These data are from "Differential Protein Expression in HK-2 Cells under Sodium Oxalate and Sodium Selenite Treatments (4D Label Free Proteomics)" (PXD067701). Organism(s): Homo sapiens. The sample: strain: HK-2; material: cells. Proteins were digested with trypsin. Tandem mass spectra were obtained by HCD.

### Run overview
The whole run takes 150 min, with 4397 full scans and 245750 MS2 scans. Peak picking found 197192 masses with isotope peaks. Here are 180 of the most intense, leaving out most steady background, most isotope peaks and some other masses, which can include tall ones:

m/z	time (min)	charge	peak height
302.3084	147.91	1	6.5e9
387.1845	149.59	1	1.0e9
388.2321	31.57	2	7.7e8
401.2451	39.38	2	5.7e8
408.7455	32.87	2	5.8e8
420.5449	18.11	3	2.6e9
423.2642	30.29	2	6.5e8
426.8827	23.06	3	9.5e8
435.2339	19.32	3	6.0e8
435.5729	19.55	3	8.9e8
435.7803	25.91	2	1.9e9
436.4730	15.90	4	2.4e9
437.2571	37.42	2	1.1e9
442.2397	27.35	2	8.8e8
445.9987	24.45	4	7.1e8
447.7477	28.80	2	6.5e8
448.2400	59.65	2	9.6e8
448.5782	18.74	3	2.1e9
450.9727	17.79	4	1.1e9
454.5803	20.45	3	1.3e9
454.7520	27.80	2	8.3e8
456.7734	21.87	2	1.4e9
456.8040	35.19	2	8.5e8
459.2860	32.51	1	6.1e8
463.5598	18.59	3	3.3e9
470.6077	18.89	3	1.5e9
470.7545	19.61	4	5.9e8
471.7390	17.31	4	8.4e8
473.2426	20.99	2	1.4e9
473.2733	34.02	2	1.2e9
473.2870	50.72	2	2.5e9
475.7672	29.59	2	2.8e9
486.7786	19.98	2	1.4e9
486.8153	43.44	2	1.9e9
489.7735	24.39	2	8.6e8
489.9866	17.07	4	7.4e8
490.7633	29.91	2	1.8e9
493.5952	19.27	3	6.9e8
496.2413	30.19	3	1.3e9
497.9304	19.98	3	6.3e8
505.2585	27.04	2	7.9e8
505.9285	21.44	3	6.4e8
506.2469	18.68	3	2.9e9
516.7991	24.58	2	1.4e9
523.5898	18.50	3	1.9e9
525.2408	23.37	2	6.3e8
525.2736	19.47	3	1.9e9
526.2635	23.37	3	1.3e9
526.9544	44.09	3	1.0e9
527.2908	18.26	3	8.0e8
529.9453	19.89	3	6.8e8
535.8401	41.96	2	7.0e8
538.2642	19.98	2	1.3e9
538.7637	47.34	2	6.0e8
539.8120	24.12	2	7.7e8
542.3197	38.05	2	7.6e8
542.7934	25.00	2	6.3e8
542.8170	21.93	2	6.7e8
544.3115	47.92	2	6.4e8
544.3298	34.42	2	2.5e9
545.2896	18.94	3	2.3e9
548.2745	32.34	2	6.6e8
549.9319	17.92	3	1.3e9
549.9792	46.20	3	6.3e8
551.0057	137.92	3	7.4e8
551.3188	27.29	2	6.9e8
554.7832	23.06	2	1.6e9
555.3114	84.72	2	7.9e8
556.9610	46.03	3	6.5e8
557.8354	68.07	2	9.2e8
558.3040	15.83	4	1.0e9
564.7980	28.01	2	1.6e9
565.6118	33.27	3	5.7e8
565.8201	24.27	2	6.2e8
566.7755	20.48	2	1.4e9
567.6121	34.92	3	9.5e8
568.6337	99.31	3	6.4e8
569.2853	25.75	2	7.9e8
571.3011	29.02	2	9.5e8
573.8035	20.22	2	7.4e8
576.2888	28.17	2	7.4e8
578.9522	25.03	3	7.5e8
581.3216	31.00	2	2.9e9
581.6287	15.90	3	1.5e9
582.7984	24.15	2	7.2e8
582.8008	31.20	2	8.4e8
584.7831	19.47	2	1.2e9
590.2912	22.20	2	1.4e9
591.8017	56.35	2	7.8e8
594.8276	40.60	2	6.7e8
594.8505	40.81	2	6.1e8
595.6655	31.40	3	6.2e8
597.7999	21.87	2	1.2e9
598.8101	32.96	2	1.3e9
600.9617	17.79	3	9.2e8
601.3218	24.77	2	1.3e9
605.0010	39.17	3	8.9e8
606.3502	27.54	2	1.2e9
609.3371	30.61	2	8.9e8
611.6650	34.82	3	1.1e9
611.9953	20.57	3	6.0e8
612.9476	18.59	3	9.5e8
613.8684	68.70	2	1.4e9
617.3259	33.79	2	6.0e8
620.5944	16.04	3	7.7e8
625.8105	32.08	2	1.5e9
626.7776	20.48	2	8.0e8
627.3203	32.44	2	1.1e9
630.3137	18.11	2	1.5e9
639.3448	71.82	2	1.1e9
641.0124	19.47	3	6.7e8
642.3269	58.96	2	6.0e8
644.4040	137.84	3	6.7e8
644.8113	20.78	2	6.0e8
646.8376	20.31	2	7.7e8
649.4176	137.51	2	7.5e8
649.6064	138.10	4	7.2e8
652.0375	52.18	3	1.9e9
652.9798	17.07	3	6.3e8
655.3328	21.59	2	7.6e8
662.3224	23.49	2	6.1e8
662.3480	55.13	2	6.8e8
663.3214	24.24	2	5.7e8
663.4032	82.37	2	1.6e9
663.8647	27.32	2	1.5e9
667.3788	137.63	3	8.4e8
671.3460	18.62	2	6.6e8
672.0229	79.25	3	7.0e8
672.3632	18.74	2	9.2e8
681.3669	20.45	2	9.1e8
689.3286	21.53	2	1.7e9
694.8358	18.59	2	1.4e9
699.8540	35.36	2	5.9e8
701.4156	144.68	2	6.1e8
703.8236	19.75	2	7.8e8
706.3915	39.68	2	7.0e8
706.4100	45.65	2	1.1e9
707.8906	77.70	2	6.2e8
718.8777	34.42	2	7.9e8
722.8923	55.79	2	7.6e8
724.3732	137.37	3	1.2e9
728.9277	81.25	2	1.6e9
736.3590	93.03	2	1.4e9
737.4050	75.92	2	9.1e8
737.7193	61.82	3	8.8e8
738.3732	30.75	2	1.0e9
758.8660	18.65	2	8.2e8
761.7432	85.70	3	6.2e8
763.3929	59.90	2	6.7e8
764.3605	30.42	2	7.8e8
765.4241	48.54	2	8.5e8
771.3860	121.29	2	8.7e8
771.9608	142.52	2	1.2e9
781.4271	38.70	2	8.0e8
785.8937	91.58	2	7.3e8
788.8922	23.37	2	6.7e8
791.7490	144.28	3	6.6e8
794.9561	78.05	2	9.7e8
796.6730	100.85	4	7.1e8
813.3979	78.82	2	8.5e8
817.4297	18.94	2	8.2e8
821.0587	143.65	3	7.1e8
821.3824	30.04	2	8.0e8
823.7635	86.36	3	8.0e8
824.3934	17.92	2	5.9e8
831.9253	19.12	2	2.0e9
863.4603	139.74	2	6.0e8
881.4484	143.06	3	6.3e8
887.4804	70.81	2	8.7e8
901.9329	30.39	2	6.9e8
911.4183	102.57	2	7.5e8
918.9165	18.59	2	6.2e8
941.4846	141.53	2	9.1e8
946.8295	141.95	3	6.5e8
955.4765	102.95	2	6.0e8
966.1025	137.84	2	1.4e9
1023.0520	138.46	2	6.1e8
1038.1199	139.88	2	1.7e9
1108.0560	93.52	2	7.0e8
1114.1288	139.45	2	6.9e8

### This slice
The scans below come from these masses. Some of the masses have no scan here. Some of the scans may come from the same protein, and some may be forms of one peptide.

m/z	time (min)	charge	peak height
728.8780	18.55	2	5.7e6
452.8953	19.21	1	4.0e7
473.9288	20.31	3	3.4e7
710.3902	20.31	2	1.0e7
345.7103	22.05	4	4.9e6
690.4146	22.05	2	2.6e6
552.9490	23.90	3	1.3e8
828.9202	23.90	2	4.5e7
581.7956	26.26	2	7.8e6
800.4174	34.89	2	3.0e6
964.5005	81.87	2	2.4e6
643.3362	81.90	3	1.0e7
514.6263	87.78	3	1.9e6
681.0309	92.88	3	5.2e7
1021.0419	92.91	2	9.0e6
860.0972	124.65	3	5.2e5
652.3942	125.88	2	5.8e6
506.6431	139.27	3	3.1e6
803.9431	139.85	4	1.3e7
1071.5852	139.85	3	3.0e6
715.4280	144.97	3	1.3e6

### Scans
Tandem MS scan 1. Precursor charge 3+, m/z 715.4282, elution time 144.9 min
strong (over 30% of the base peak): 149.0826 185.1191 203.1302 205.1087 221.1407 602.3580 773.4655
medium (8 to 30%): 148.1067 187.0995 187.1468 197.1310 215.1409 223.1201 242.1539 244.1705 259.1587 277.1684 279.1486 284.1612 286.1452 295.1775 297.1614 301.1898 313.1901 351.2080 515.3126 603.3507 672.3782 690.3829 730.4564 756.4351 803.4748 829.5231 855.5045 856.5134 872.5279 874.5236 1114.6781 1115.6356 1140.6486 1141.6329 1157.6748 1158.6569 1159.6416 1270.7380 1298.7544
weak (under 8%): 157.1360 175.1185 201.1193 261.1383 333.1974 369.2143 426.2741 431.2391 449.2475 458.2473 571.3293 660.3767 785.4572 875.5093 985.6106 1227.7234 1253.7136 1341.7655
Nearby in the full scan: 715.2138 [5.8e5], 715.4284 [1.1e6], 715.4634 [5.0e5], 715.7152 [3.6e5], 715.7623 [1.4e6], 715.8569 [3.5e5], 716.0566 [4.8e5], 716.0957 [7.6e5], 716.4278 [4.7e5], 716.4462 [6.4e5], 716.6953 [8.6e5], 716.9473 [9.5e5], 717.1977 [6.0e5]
Assigned peaks: y2 +PK at 244.1705, y3 +G at 301.1898, y5 +TL at 515.3126, y6 +S at 602.3580, y7 +K[Carbamyl] at 773.4655, y8 +V at 872.5279, y9 +L at 985.6106, y11 +GD at 1157.6748, y12 +I at 1270.7380, y13 +A at 1341.7655, b2 +LT at 215.1409, b4 +SF at 449.2475, b7 +IGA at 690.3829, b8 +I at 803.4748, b9 +A at 874.5236, b12 +IGD at 1159.6416, y7-17 at 756.4351, y8-17 at 855.5045, y11-17 at 1140.6486, y12-17 at 1253.7136, b2-18 at 197.1310, b3-18 at 284.1612, b4-18 at 431.2391, b7-18 at 672.3782, b8-18 at 785.4572, b9-18 at 856.5134, b12-18 at 1141.6329, a2 at 187.1468, internal-IGA at 242.1539, internal-GAIA at 313.1901, internal-TLGP at 369.2143
What it could be:
1. LTSFIGAIAIGDLVK[Carbamyl]STLGPK, probable
Source protein: T-complex protein 1 subunit beta (CCT2, P78371)

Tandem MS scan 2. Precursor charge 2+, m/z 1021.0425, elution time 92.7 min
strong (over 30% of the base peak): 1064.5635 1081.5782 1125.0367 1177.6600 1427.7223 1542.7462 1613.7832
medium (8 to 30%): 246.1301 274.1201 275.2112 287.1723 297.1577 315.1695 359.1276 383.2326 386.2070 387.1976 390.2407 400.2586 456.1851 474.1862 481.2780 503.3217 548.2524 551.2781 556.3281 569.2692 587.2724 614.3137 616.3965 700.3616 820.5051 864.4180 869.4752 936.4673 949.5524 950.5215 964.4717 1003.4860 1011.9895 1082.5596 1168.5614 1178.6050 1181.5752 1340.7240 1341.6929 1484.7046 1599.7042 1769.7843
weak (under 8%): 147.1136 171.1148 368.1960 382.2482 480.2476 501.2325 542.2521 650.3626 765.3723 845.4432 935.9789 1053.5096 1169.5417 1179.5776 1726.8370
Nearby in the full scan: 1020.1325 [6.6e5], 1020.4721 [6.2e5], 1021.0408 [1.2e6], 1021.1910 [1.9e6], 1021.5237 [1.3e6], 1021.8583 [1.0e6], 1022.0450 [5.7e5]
Assigned peaks: y1 +K at 147.1136, y2 +K at 275.2112, y3 +D at 390.2407, y4 +L at 503.3217, y5 +L at 616.3965, y7 +GF at 820.5051, y8 +E at 949.5524, y9 +D at 1064.5635, y10 +L at 1177.6600, y11 +Y at 1340.7240, y12 +S at 1427.7223, y13 +D at 1542.7462, y14 +A at 1613.7832, y17(2+) +GSL at 935.9789, y18(2+) +G at 964.4717, b2 +LG at 171.1148, b4 +GS at 315.1695, b7 +LAD at 614.3137, b9 +SY at 864.4180, b4-18 at 297.1577, b6-18 at 481.2780, a4 at 287.1723
What it could be:
1. LGGSLADSYLDEGFLLDKK, secure
Source protein: T-complex protein 1 subunit beta (CCT2, P78371)

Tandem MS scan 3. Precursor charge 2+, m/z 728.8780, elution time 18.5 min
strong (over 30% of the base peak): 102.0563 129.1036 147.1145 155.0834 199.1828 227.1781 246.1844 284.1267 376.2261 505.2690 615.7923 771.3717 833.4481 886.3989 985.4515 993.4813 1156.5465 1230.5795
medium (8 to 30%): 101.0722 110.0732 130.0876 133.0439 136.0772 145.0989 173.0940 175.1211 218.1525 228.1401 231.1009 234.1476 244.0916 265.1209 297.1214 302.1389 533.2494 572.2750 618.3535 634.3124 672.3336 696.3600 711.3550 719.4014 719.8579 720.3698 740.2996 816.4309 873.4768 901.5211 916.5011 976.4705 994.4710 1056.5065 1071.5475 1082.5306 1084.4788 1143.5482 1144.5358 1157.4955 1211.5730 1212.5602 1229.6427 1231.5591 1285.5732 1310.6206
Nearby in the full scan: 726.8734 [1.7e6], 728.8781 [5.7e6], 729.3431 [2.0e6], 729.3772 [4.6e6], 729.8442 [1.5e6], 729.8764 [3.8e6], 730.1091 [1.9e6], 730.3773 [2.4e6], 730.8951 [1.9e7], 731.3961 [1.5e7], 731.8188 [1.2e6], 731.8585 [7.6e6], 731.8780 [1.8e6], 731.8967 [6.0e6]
Assigned peaks: y1 +K at 147.1145, y2 +V at 246.1844, y6 at 634.3124, y7 +H at 771.3717, y8 +D at 886.3989, y10 +AV at 1056.5065, y11 +S at 1143.5482, y11(2+) at 572.2750, y12 +S at 1230.5795, y12(2+) at 615.7923, y13(2+) +L at 672.3336, b2 +LL at 227.1781, b11 at 1082.5306, b12 +E at 1211.5730, y1-18 at 129.1036, y1-17 at 130.0876, y12-18 at 1212.5602, a2 at 199.1828, p-17(2+) at 720.3698, immonium E at 102.0563, immonium H at 110.0732
What it could be:
1. LLSSAVDHGSDEVK, secure
Source protein: T-complex protein 1 subunit beta (CCT2, P78371)

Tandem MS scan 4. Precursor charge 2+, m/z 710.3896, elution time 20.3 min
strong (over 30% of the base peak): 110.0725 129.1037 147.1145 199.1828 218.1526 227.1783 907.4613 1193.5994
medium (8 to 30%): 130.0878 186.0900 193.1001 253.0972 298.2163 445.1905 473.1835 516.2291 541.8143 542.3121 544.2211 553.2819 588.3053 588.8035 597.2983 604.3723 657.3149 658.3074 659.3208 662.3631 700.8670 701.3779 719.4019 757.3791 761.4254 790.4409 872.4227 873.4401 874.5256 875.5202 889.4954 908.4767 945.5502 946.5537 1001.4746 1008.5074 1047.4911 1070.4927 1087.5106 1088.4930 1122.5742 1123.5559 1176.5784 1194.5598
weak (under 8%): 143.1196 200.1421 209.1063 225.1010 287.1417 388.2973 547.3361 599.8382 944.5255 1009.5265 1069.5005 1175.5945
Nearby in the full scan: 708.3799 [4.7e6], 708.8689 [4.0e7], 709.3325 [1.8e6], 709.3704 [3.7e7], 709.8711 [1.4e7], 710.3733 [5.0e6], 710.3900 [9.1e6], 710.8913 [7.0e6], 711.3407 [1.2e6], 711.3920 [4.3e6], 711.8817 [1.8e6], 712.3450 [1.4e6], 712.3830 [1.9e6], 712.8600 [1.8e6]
Assigned peaks: y1 +K at 147.1145, y3 +KI at 388.2973, y5 +TD at 604.3723, y6 +D at 719.4019, y8 +GM at 907.4613, y9 +T at 1008.5074, y10 +N at 1122.5742, y11 +A at 1193.5994, y11(2+) at 597.2983, b2 +LI at 227.1783, b3 +A at 298.2163, b7 at 701.3779, y1-18 at 129.1037, y1-17 at 130.0878, y11-18 at 1175.5945, y11-17 at 1176.5784, y11-18(2+) at 588.3053, a2 at 199.1828, y11-18(2+) 13C at 588.8035
What it could be:
1. LIANTGMDTDKIK, secure
Source protein: T-complex protein 1 subunit beta (CCT2, P78371)

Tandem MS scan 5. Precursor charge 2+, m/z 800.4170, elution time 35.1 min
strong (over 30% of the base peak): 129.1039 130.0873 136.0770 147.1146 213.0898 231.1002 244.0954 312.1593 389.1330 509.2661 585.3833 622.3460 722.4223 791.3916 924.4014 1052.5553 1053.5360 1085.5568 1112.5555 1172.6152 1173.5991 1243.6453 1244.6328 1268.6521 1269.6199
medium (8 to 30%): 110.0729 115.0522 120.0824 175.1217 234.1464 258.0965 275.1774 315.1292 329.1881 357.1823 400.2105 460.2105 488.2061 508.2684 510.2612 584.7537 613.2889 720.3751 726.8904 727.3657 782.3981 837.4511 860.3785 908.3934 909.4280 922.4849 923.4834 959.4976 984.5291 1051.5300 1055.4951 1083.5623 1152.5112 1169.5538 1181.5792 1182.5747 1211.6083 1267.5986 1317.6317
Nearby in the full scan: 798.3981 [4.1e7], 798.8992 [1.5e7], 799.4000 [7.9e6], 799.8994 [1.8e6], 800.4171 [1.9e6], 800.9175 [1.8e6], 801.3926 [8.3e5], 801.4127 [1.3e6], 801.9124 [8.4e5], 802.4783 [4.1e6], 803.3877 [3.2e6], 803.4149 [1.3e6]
Assigned peaks: y1 +K at 147.1146, y6 at 722.4223, y7 +D at 837.4511, y8 +F at 984.5291, y9 +T at 1085.5568, y10 +S at 1172.6152, y11 +A at 1243.6453, b2 +GG at 115.0522, b3 +E at 244.0954, b4 +I at 357.1823, b14(2+) at 727.3657, y1-18 at 129.1039, y1-17 at 130.0873, b9-18 at 860.3785, a4 at 329.1881, p-18(2+) at 791.3916, immonium H at 110.0729, immonium F at 120.0824
What it could be:
1. GGEIASTFDHPELVK, secure
Source protein: T-complex protein 1 subunit beta (CCT2, P78371)

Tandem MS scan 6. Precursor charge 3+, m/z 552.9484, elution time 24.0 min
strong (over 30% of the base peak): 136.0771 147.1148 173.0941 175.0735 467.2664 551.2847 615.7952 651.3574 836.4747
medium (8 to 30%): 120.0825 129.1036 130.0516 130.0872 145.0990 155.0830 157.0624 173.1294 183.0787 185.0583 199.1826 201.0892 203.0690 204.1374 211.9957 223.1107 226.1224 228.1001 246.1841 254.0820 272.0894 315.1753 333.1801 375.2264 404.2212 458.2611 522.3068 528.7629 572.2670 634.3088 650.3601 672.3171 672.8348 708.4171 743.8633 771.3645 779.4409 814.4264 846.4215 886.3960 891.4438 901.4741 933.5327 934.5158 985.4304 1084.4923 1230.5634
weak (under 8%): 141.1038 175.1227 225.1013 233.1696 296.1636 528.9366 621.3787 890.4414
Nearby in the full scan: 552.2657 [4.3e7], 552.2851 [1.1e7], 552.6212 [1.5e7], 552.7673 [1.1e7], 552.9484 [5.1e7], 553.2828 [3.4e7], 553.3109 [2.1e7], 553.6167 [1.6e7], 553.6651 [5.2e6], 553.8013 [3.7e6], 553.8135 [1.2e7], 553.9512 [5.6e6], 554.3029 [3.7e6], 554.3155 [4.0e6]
Against scan 3, the neutral mass is about 200.08 Da heavier. Recurring here: that scan's y1, y2, y6, y7, y8, y11(2+), y12 and y12(2+).
Assigned peaks: y1 +K at 147.1148, y2 +V at 246.1841, y3 +E at 375.2264, y6 +GSD at 634.3088, y7 +H at 771.3645, y8 +D at 886.3960, y10(2+) +AV at 528.7629, y11(2+) +S at 572.2670, y12 +S at 1230.5634, y12(2+) at 615.7952, y13(2+) +L at 672.3171, b2 +EA at 201.0892, y1-18 at 129.1036, y1-17 at 130.0872, b2-18 at 183.0787, b3-18 at 296.1636, a2 at 173.0941
What it could be:
1. EALLSSAVDHGSDEVK, secure
Source protein: T-complex protein 1 subunit beta (CCT2, P78371)

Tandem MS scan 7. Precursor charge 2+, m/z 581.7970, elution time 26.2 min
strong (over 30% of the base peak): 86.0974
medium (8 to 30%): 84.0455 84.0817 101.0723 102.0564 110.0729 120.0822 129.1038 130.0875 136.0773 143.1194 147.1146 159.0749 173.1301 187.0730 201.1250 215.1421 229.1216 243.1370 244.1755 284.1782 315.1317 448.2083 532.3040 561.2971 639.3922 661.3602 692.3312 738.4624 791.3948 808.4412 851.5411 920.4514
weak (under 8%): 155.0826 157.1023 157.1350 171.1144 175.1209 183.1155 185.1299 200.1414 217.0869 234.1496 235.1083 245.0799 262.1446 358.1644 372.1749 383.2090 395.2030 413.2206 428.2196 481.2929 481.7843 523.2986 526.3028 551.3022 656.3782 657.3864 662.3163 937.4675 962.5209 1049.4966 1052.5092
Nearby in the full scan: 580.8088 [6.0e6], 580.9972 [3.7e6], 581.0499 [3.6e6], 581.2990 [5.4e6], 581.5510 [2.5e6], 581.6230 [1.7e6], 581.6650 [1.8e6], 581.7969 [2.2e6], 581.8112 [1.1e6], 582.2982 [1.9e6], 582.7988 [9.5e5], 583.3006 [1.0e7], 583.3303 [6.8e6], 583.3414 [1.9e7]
Assigned peaks: y1 +K at 147.1146, y2 +D at 262.1446, y4 +GE at 448.2083, y5 +I at 561.2971, y6 +M at 692.3312, y7 +V at 791.3948, y8 +E at 920.4514, y9 +E at 1049.4966, b2 +IE at 243.1370, b3 +E at 372.1749, y1-18 at 129.1038, y1-17 at 130.0875, a2 at 215.1421, internal-EEV at 358.1644, immonium E-18 at 84.0455, immonium K-17 at 84.0817, immonium L/I at 86.0974, immonium E at 102.0564
What it could be:
1. IEEVMIGEDK, secure
Source protein: T-complex protein 1 subunit beta (CCT2, P78371)

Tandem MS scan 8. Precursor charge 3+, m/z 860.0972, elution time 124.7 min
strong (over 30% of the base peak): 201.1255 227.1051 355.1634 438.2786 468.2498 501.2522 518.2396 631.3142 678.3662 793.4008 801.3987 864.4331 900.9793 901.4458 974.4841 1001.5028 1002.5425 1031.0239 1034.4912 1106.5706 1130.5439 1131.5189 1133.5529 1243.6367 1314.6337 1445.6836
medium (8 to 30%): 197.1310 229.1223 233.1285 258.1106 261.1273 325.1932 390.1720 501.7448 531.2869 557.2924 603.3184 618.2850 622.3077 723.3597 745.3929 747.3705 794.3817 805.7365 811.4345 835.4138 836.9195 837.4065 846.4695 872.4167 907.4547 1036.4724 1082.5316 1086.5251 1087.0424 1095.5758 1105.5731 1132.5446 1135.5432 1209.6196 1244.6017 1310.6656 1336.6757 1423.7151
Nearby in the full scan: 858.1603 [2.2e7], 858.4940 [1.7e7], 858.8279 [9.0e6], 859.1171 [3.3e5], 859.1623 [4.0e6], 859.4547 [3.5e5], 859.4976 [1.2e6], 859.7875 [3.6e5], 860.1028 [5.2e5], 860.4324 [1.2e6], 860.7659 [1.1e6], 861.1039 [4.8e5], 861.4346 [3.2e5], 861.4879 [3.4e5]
Assigned peaks: y5 at 531.2869, y6 +F at 678.3662, y7 +D at 793.4008, y8 +A at 864.4331, y9 +H at 1001.5028, y9(2+) at 501.2522, y10 +E at 1130.5439, y11 +I at 1243.6367, y11(2+) at 622.3077, y12 +A at 1314.6337, y13 +M at 1445.6836, y13(2+) at 723.3597, y15(2+) +GV at 801.3987, y16(2+) +A at 836.9195, y17(2+) +A at 872.4167, y19(2+) +FG at 974.4841, y20(2+) +L at 1031.0239, y23(3+) +PEQ at 805.7365, b2 +YP at 261.1273, b3 +E at 390.1720, b4 +Q at 518.2396, b5 +L at 631.3142, b7 +FG at 835.4138, b10 +AAG at 1034.4912, b11 +V at 1133.5529, y21-17(2+) at 1086.5251, a2 at 233.1285, a5 at 603.3184, a11 at 1105.5731, internal-PEQ at 355.1634, internal-PEQL at 468.2498
What it could be:
1. YPEQLFGAAGVMAIEHADFAGVER, secure
Source protein: T-complex protein 1 subunit beta (CCT2, P78371)

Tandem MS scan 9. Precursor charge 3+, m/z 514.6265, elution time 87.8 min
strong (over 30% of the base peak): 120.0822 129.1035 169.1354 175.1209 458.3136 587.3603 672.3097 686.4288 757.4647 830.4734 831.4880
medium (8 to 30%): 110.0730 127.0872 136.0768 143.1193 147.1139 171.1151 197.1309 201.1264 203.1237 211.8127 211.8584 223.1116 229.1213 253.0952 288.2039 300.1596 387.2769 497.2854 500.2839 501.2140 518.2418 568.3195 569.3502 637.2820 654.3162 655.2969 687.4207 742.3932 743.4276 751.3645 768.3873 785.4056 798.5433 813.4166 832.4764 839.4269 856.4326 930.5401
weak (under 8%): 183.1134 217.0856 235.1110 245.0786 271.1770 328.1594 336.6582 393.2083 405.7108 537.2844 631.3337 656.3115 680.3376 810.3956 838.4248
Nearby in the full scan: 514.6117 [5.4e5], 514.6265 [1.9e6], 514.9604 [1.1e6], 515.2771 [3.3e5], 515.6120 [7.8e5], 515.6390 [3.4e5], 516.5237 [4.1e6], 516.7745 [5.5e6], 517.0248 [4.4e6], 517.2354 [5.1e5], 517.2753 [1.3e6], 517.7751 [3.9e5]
Assigned peaks: y1 +R at 175.1209, y2 +L at 288.2039, y3 +V at 387.2769, y4 +A at 458.3136, y5 +E at 587.3603, y6 +V at 686.4288, y7 +A at 757.4647, b2 +DH at 253.0952, b4 +FT at 501.2140, b5 +K[Carbamyl] at 672.3097, b5(2+) at 336.6582, b6 +L at 785.4056, b6(2+) at 393.2083, b7 +A at 856.4326, y2-17 at 271.1770, y5-18 at 569.3502, b5-18 at 654.3162, b5-17 at 655.2969, b6-17 at 768.3873, b7-18 at 838.4248, b7-17 at 839.4269, internal-AV-28 at 143.1193, internal-AV at 171.1151, internal-VE-28 at 201.1264, internal-VE at 229.1213, internal-AVE at 300.1596, immonium H at 110.0730, immonium F at 120.0822
What it could be:
1. DHFTK[Carbamyl]LAVEAVLR, probable
Source protein: T-complex protein 1 subunit beta (CCT2, P78371)

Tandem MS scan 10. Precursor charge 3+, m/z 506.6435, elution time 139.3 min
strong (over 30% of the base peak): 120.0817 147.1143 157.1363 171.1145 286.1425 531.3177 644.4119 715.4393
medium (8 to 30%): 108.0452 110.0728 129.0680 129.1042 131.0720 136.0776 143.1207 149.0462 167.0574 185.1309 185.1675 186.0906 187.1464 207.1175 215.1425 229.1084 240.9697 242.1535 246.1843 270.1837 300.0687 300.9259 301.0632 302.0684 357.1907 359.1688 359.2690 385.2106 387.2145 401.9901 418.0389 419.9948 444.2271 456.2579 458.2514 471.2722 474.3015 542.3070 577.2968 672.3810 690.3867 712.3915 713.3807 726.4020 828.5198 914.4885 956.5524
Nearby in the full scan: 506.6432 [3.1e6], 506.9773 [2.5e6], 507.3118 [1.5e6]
Against scan 1, this peptide measures about 626.35 Da lighter. Shared peaks include scan 1's b2 and b7. Shifted by that mass: scan 1's y7 to 147.1143 (y1 here), y11 to 531.3177 (y5 here).
Assigned peaks: y1 +K at 147.1143, y2 +V at 246.1843, y3 +L at 359.2690, y4 +D at 474.3015, y5 +G at 531.3177, y6 +I at 644.4119, y7 +A at 715.4393, y8 +I at 828.5198, b2 +LT at 215.1425, b7 at 690.3867, y1-18 at 129.1042, b7-18 at 672.3810, a2 at 187.1464, internal-IGA at 242.1535, internal-IGD at 286.1425, internal-GDLV at 385.2106, immonium F at 120.0817
What it could be:
1. LTSFIGAIAIGDLVK, secure
Source protein: T-complex protein 1 subunit beta (CCT2, P78371)

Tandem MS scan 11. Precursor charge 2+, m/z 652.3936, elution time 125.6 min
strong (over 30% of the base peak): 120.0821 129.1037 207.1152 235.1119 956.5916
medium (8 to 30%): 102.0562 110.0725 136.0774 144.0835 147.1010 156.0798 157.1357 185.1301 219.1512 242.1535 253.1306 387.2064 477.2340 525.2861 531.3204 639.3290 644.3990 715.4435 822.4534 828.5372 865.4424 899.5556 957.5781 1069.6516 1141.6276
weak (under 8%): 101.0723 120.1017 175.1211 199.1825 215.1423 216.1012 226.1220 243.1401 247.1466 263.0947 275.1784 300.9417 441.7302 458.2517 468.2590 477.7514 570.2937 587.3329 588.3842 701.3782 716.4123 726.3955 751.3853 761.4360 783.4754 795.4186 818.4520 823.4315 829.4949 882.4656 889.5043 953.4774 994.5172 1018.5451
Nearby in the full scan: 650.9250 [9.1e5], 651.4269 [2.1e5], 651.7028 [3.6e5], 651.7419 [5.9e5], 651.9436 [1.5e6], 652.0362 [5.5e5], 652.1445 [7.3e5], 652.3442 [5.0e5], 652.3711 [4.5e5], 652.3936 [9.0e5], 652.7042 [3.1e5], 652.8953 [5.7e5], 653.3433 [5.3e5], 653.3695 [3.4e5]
Against scan 10, this peptide measures about 214.14 Da lighter. The peaks in common include that scan's y5, y6, y7 and y8.
Assigned peaks: y5 at 531.3204, y6 +I at 644.3990, y7 +A at 715.4435, y8 +I at 828.5372, y9 +A at 899.5556, y10 +G at 956.5916, y11 +I at 1069.6516, b2 +SF at 235.1119, y1-18 at 129.1037, b4-18 at 387.2064, b5-18 at 458.2517, a2 at 207.1152, internal-IGA at 242.1535, immonium F at 120.0821
What it could be:
1. SFIGAIAIGDLVK, secure
Source protein: T-complex protein 1 subunit beta (CCT2, P78371)

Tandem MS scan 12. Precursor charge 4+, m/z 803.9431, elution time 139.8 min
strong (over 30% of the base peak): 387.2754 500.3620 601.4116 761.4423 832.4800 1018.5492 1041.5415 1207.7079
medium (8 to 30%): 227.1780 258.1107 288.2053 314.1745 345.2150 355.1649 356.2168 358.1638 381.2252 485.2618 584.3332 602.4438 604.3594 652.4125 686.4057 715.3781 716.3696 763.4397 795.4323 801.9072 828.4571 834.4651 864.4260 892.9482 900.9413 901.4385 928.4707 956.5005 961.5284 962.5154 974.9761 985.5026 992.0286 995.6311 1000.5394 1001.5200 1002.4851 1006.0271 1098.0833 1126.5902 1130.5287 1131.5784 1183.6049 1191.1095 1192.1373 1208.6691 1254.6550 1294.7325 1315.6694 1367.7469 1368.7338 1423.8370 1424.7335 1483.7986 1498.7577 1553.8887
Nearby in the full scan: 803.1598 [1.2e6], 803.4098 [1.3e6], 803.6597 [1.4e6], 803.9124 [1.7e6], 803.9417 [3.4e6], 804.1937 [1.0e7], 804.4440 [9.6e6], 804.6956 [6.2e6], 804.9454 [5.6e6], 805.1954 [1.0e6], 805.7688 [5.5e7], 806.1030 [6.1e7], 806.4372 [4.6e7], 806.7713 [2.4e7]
Assigned peaks: y2 +LR at 288.2053, y3 +V at 387.2754, y4 +I at 500.3620, y5 +T at 601.4116, y6 +C[Carbamidomethyl] at 761.4423, y6(2+) at 381.2252, y7 +A at 832.4800, y8 +E at 961.5284, y9 +G at 1018.5492, b2 +LI at 227.1780, b3 +E at 356.2168, b4 +E at 485.2618, b5 +V at 584.3332, b6 +M at 715.3781, b7 +I at 828.4571, b13 at 1483.7986, b17(2+) at 956.5005, b18(2+) +V at 1006.0271, b19(2+) +A at 1041.5415, b20(2+) +L at 1098.0833, b21(2+) +G at 1126.5902, b22(2+) +E at 1191.1095, y9-18 at 1000.5394, y9-17 at 1001.5200, internal-GEA at 258.1107, internal-EEV at 358.1638
What it could be:
1. LIEEVMIGEDKLIHFSGVALGEAC[Carbamidomethyl]TIVLR, secure
Source protein: T-complex protein 1 subunit beta (CCT2, P78371)

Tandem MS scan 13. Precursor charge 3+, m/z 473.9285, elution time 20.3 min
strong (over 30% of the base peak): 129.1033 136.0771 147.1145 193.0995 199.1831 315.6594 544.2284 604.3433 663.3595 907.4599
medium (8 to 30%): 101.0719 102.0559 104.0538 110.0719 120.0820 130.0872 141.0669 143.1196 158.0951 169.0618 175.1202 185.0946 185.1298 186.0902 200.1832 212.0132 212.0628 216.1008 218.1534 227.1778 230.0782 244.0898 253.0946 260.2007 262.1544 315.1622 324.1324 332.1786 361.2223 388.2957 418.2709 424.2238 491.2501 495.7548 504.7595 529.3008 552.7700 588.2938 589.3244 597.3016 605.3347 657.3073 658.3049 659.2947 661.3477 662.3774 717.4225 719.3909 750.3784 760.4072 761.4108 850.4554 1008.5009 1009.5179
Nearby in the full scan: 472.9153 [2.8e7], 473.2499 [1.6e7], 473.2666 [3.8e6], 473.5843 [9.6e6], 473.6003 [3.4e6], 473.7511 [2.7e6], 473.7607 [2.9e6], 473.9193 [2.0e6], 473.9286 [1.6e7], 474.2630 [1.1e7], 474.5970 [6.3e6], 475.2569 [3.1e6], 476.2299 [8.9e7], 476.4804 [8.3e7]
The same neutral mass as scan 4, at another charge and at about the same time. Shared peaks include scan 4's b2, y1, y3, y8 and y11(2+).
Assigned peaks: y1 +K at 147.1145, y2 +I at 260.2007, y3 +K at 388.2957, y8 at 907.4599, y9(2+) +T at 504.7595, y11(2+) +AN at 597.3016, b2 +LI at 227.1778, y1-18 at 129.1033, y1-17 at 130.0872, y9-18(2+) at 495.7548, y11-18(2+) at 588.2938, a2 at 199.1831, immonium M at 104.0538
What it could be:
1. LIANTGMDTDKIK, secure
Source protein: T-complex protein 1 subunit beta (CCT2, P78371)

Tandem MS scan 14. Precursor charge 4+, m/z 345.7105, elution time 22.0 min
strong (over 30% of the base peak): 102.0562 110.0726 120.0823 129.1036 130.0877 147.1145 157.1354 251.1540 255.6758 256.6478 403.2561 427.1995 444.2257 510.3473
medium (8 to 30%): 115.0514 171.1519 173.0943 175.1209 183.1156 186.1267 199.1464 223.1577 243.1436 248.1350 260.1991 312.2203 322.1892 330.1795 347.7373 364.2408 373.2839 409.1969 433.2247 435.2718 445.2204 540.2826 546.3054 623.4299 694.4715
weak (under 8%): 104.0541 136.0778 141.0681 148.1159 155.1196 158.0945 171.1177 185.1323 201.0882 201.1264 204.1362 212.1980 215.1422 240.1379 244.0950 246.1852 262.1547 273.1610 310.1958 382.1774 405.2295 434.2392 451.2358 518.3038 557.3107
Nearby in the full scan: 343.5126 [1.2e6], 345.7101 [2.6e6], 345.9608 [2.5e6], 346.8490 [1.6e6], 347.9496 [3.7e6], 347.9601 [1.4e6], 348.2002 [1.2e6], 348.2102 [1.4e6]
Assigned peaks: y1 +K at 147.1145, y2 +I at 260.1991, y3 +I at 373.2839, y4 +H at 510.3473, y4(2+) at 255.6758, y5 +I at 623.4299, y5(2+) at 312.2203, y6 +A at 694.4715, y6(2+) at 347.7373, b2 +KG at 186.1267, b3 +S at 273.1610, b4 +G at 330.1795, b5 +N at 444.2257, b6 +L at 557.3107, y1-18 at 129.1036, y1-17 at 130.0877, y7-18(2+) at 403.2561, b5-17 at 427.1995, b6-17 at 540.2826, internal-AI-28 at 157.1354, internal-EA-28 at 173.0943, internal-AI at 185.1323, internal-EA at 201.0882, internal-IH-28 at 223.1577, internal-IH at 251.1540, internal-AIH at 322.1892, internal-IHI at 364.2408, internal-EAIH at 451.2358, immonium E at 102.0562, immonium H at 110.0726, y1 13C at 148.1159
What it could be:
1. KGSGNLEAIHIIK, secure
Source protein: T-complex protein 1 subunit beta (CCT2, P78371)

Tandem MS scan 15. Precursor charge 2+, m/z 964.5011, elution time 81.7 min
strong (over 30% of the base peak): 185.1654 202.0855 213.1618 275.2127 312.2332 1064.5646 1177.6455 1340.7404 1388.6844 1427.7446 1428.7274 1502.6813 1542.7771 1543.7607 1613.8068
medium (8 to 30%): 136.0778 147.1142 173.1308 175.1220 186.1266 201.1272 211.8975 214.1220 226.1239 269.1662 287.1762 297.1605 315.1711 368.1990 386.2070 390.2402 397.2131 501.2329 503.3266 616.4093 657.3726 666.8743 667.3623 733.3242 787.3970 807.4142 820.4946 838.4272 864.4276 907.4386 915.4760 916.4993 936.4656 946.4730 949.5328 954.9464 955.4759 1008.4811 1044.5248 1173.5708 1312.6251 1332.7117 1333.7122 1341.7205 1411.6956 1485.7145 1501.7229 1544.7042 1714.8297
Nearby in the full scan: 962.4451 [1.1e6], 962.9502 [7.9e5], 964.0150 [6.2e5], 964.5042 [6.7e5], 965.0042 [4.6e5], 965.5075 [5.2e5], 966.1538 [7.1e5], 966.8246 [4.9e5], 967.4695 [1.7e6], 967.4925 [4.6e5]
Compared with scan 2, this peptide measures about 113.08 Da lighter. Shared peaks include scan 2's y7, y8, y9, y10, y11, y12, y13 and y14. Moved by the same mass: that scan's b4 to 202.0855 (b3 here), b7 to 501.2329 (b6 here).
Assigned peaks: y1 +K at 147.1142, y2 +K at 275.2127, y3 +D at 390.2402, y4 +L at 503.3266, y5 +L at 616.4093, y7 +GF at 820.4946, y8 +E at 949.5328, y9 +D at 1064.5646, y10 +L at 1177.6455, y11 +Y at 1340.7404, y12 +S at 1427.7446, y13 +D at 1542.7771, y14 +A at 1613.8068, y14(2+) at 807.4142, b3 +GGS at 202.0855, b4 +L at 315.1711, b5 +A at 386.2070, b6 +D at 501.2329, b9 +SYL at 864.4276, b4-18 at 297.1605, b5-18 at 368.1990, b8-18 at 733.3242, a4 at 287.1762, p-18(2+) at 955.4759, immonium Y at 136.0778
What it could be:
1. GGSLADSYLDEGFLLDKK, secure
Source protein: T-complex protein 1 subunit beta (CCT2, P78371)

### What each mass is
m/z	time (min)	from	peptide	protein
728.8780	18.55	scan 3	LLSSAVDHGSDEVK	CCT2
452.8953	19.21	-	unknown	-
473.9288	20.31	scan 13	LIANTGMDTDKIK	CCT2
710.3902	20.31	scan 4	LIANTGMDTDKIK	CCT2
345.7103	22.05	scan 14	KGSGNLEAIHIIK	CCT2
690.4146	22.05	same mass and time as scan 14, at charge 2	KGSGNLEAIHIIK	CCT2
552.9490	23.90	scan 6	EALLSSAVDHGSDEVK	CCT2
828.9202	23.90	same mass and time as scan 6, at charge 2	EALLSSAVDHGSDEVK	CCT2
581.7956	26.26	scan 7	IEEVMIGEDK	CCT2
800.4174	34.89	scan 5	GGEIASTFDHPELVK	CCT2
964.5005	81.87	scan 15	GGSLADSYLDEGFLLDKK	CCT2
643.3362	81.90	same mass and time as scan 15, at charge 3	GGSLADSYLDEGFLLDKK	CCT2
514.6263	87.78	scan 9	DHFTK[Carbamyl]LAVEAVLR	CCT2
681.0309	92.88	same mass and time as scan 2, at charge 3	LGGSLADSYLDEGFLLDKK	CCT2
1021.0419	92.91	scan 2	LGGSLADSYLDEGFLLDKK	CCT2
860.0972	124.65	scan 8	YPEQLFGAAGVMAIEHADFAGVER	CCT2
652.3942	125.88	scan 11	SFIGAIAIGDLVK	CCT2
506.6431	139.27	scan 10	LTSFIGAIAIGDLVK	CCT2
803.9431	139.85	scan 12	LIEEVMIGEDKLIHFSGVALGEAC[Carbamidomethyl]TIVLR	CCT2
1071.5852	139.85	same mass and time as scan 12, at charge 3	LIEEVMIGEDKLIHFSGVALGEAC[Carbamidomethyl]TIVLR	CCT2
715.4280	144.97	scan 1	LTSFIGAIAIGDLVK[Carbamyl]STLGPK	CCT2

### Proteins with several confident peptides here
- Scans 1, 2, 3, 4, 5, 6, 7, 8, 9, 10, 11, 12, 13, 14 and 15: 14 peptides of T-complex protein 1 subunit beta (CCT2, P78371). These scans cover residues 26-46, 139-154, 177-189, 191-203, 205-223, 238-250, 299-322, 328-342 and 348-376 of its 535 residues.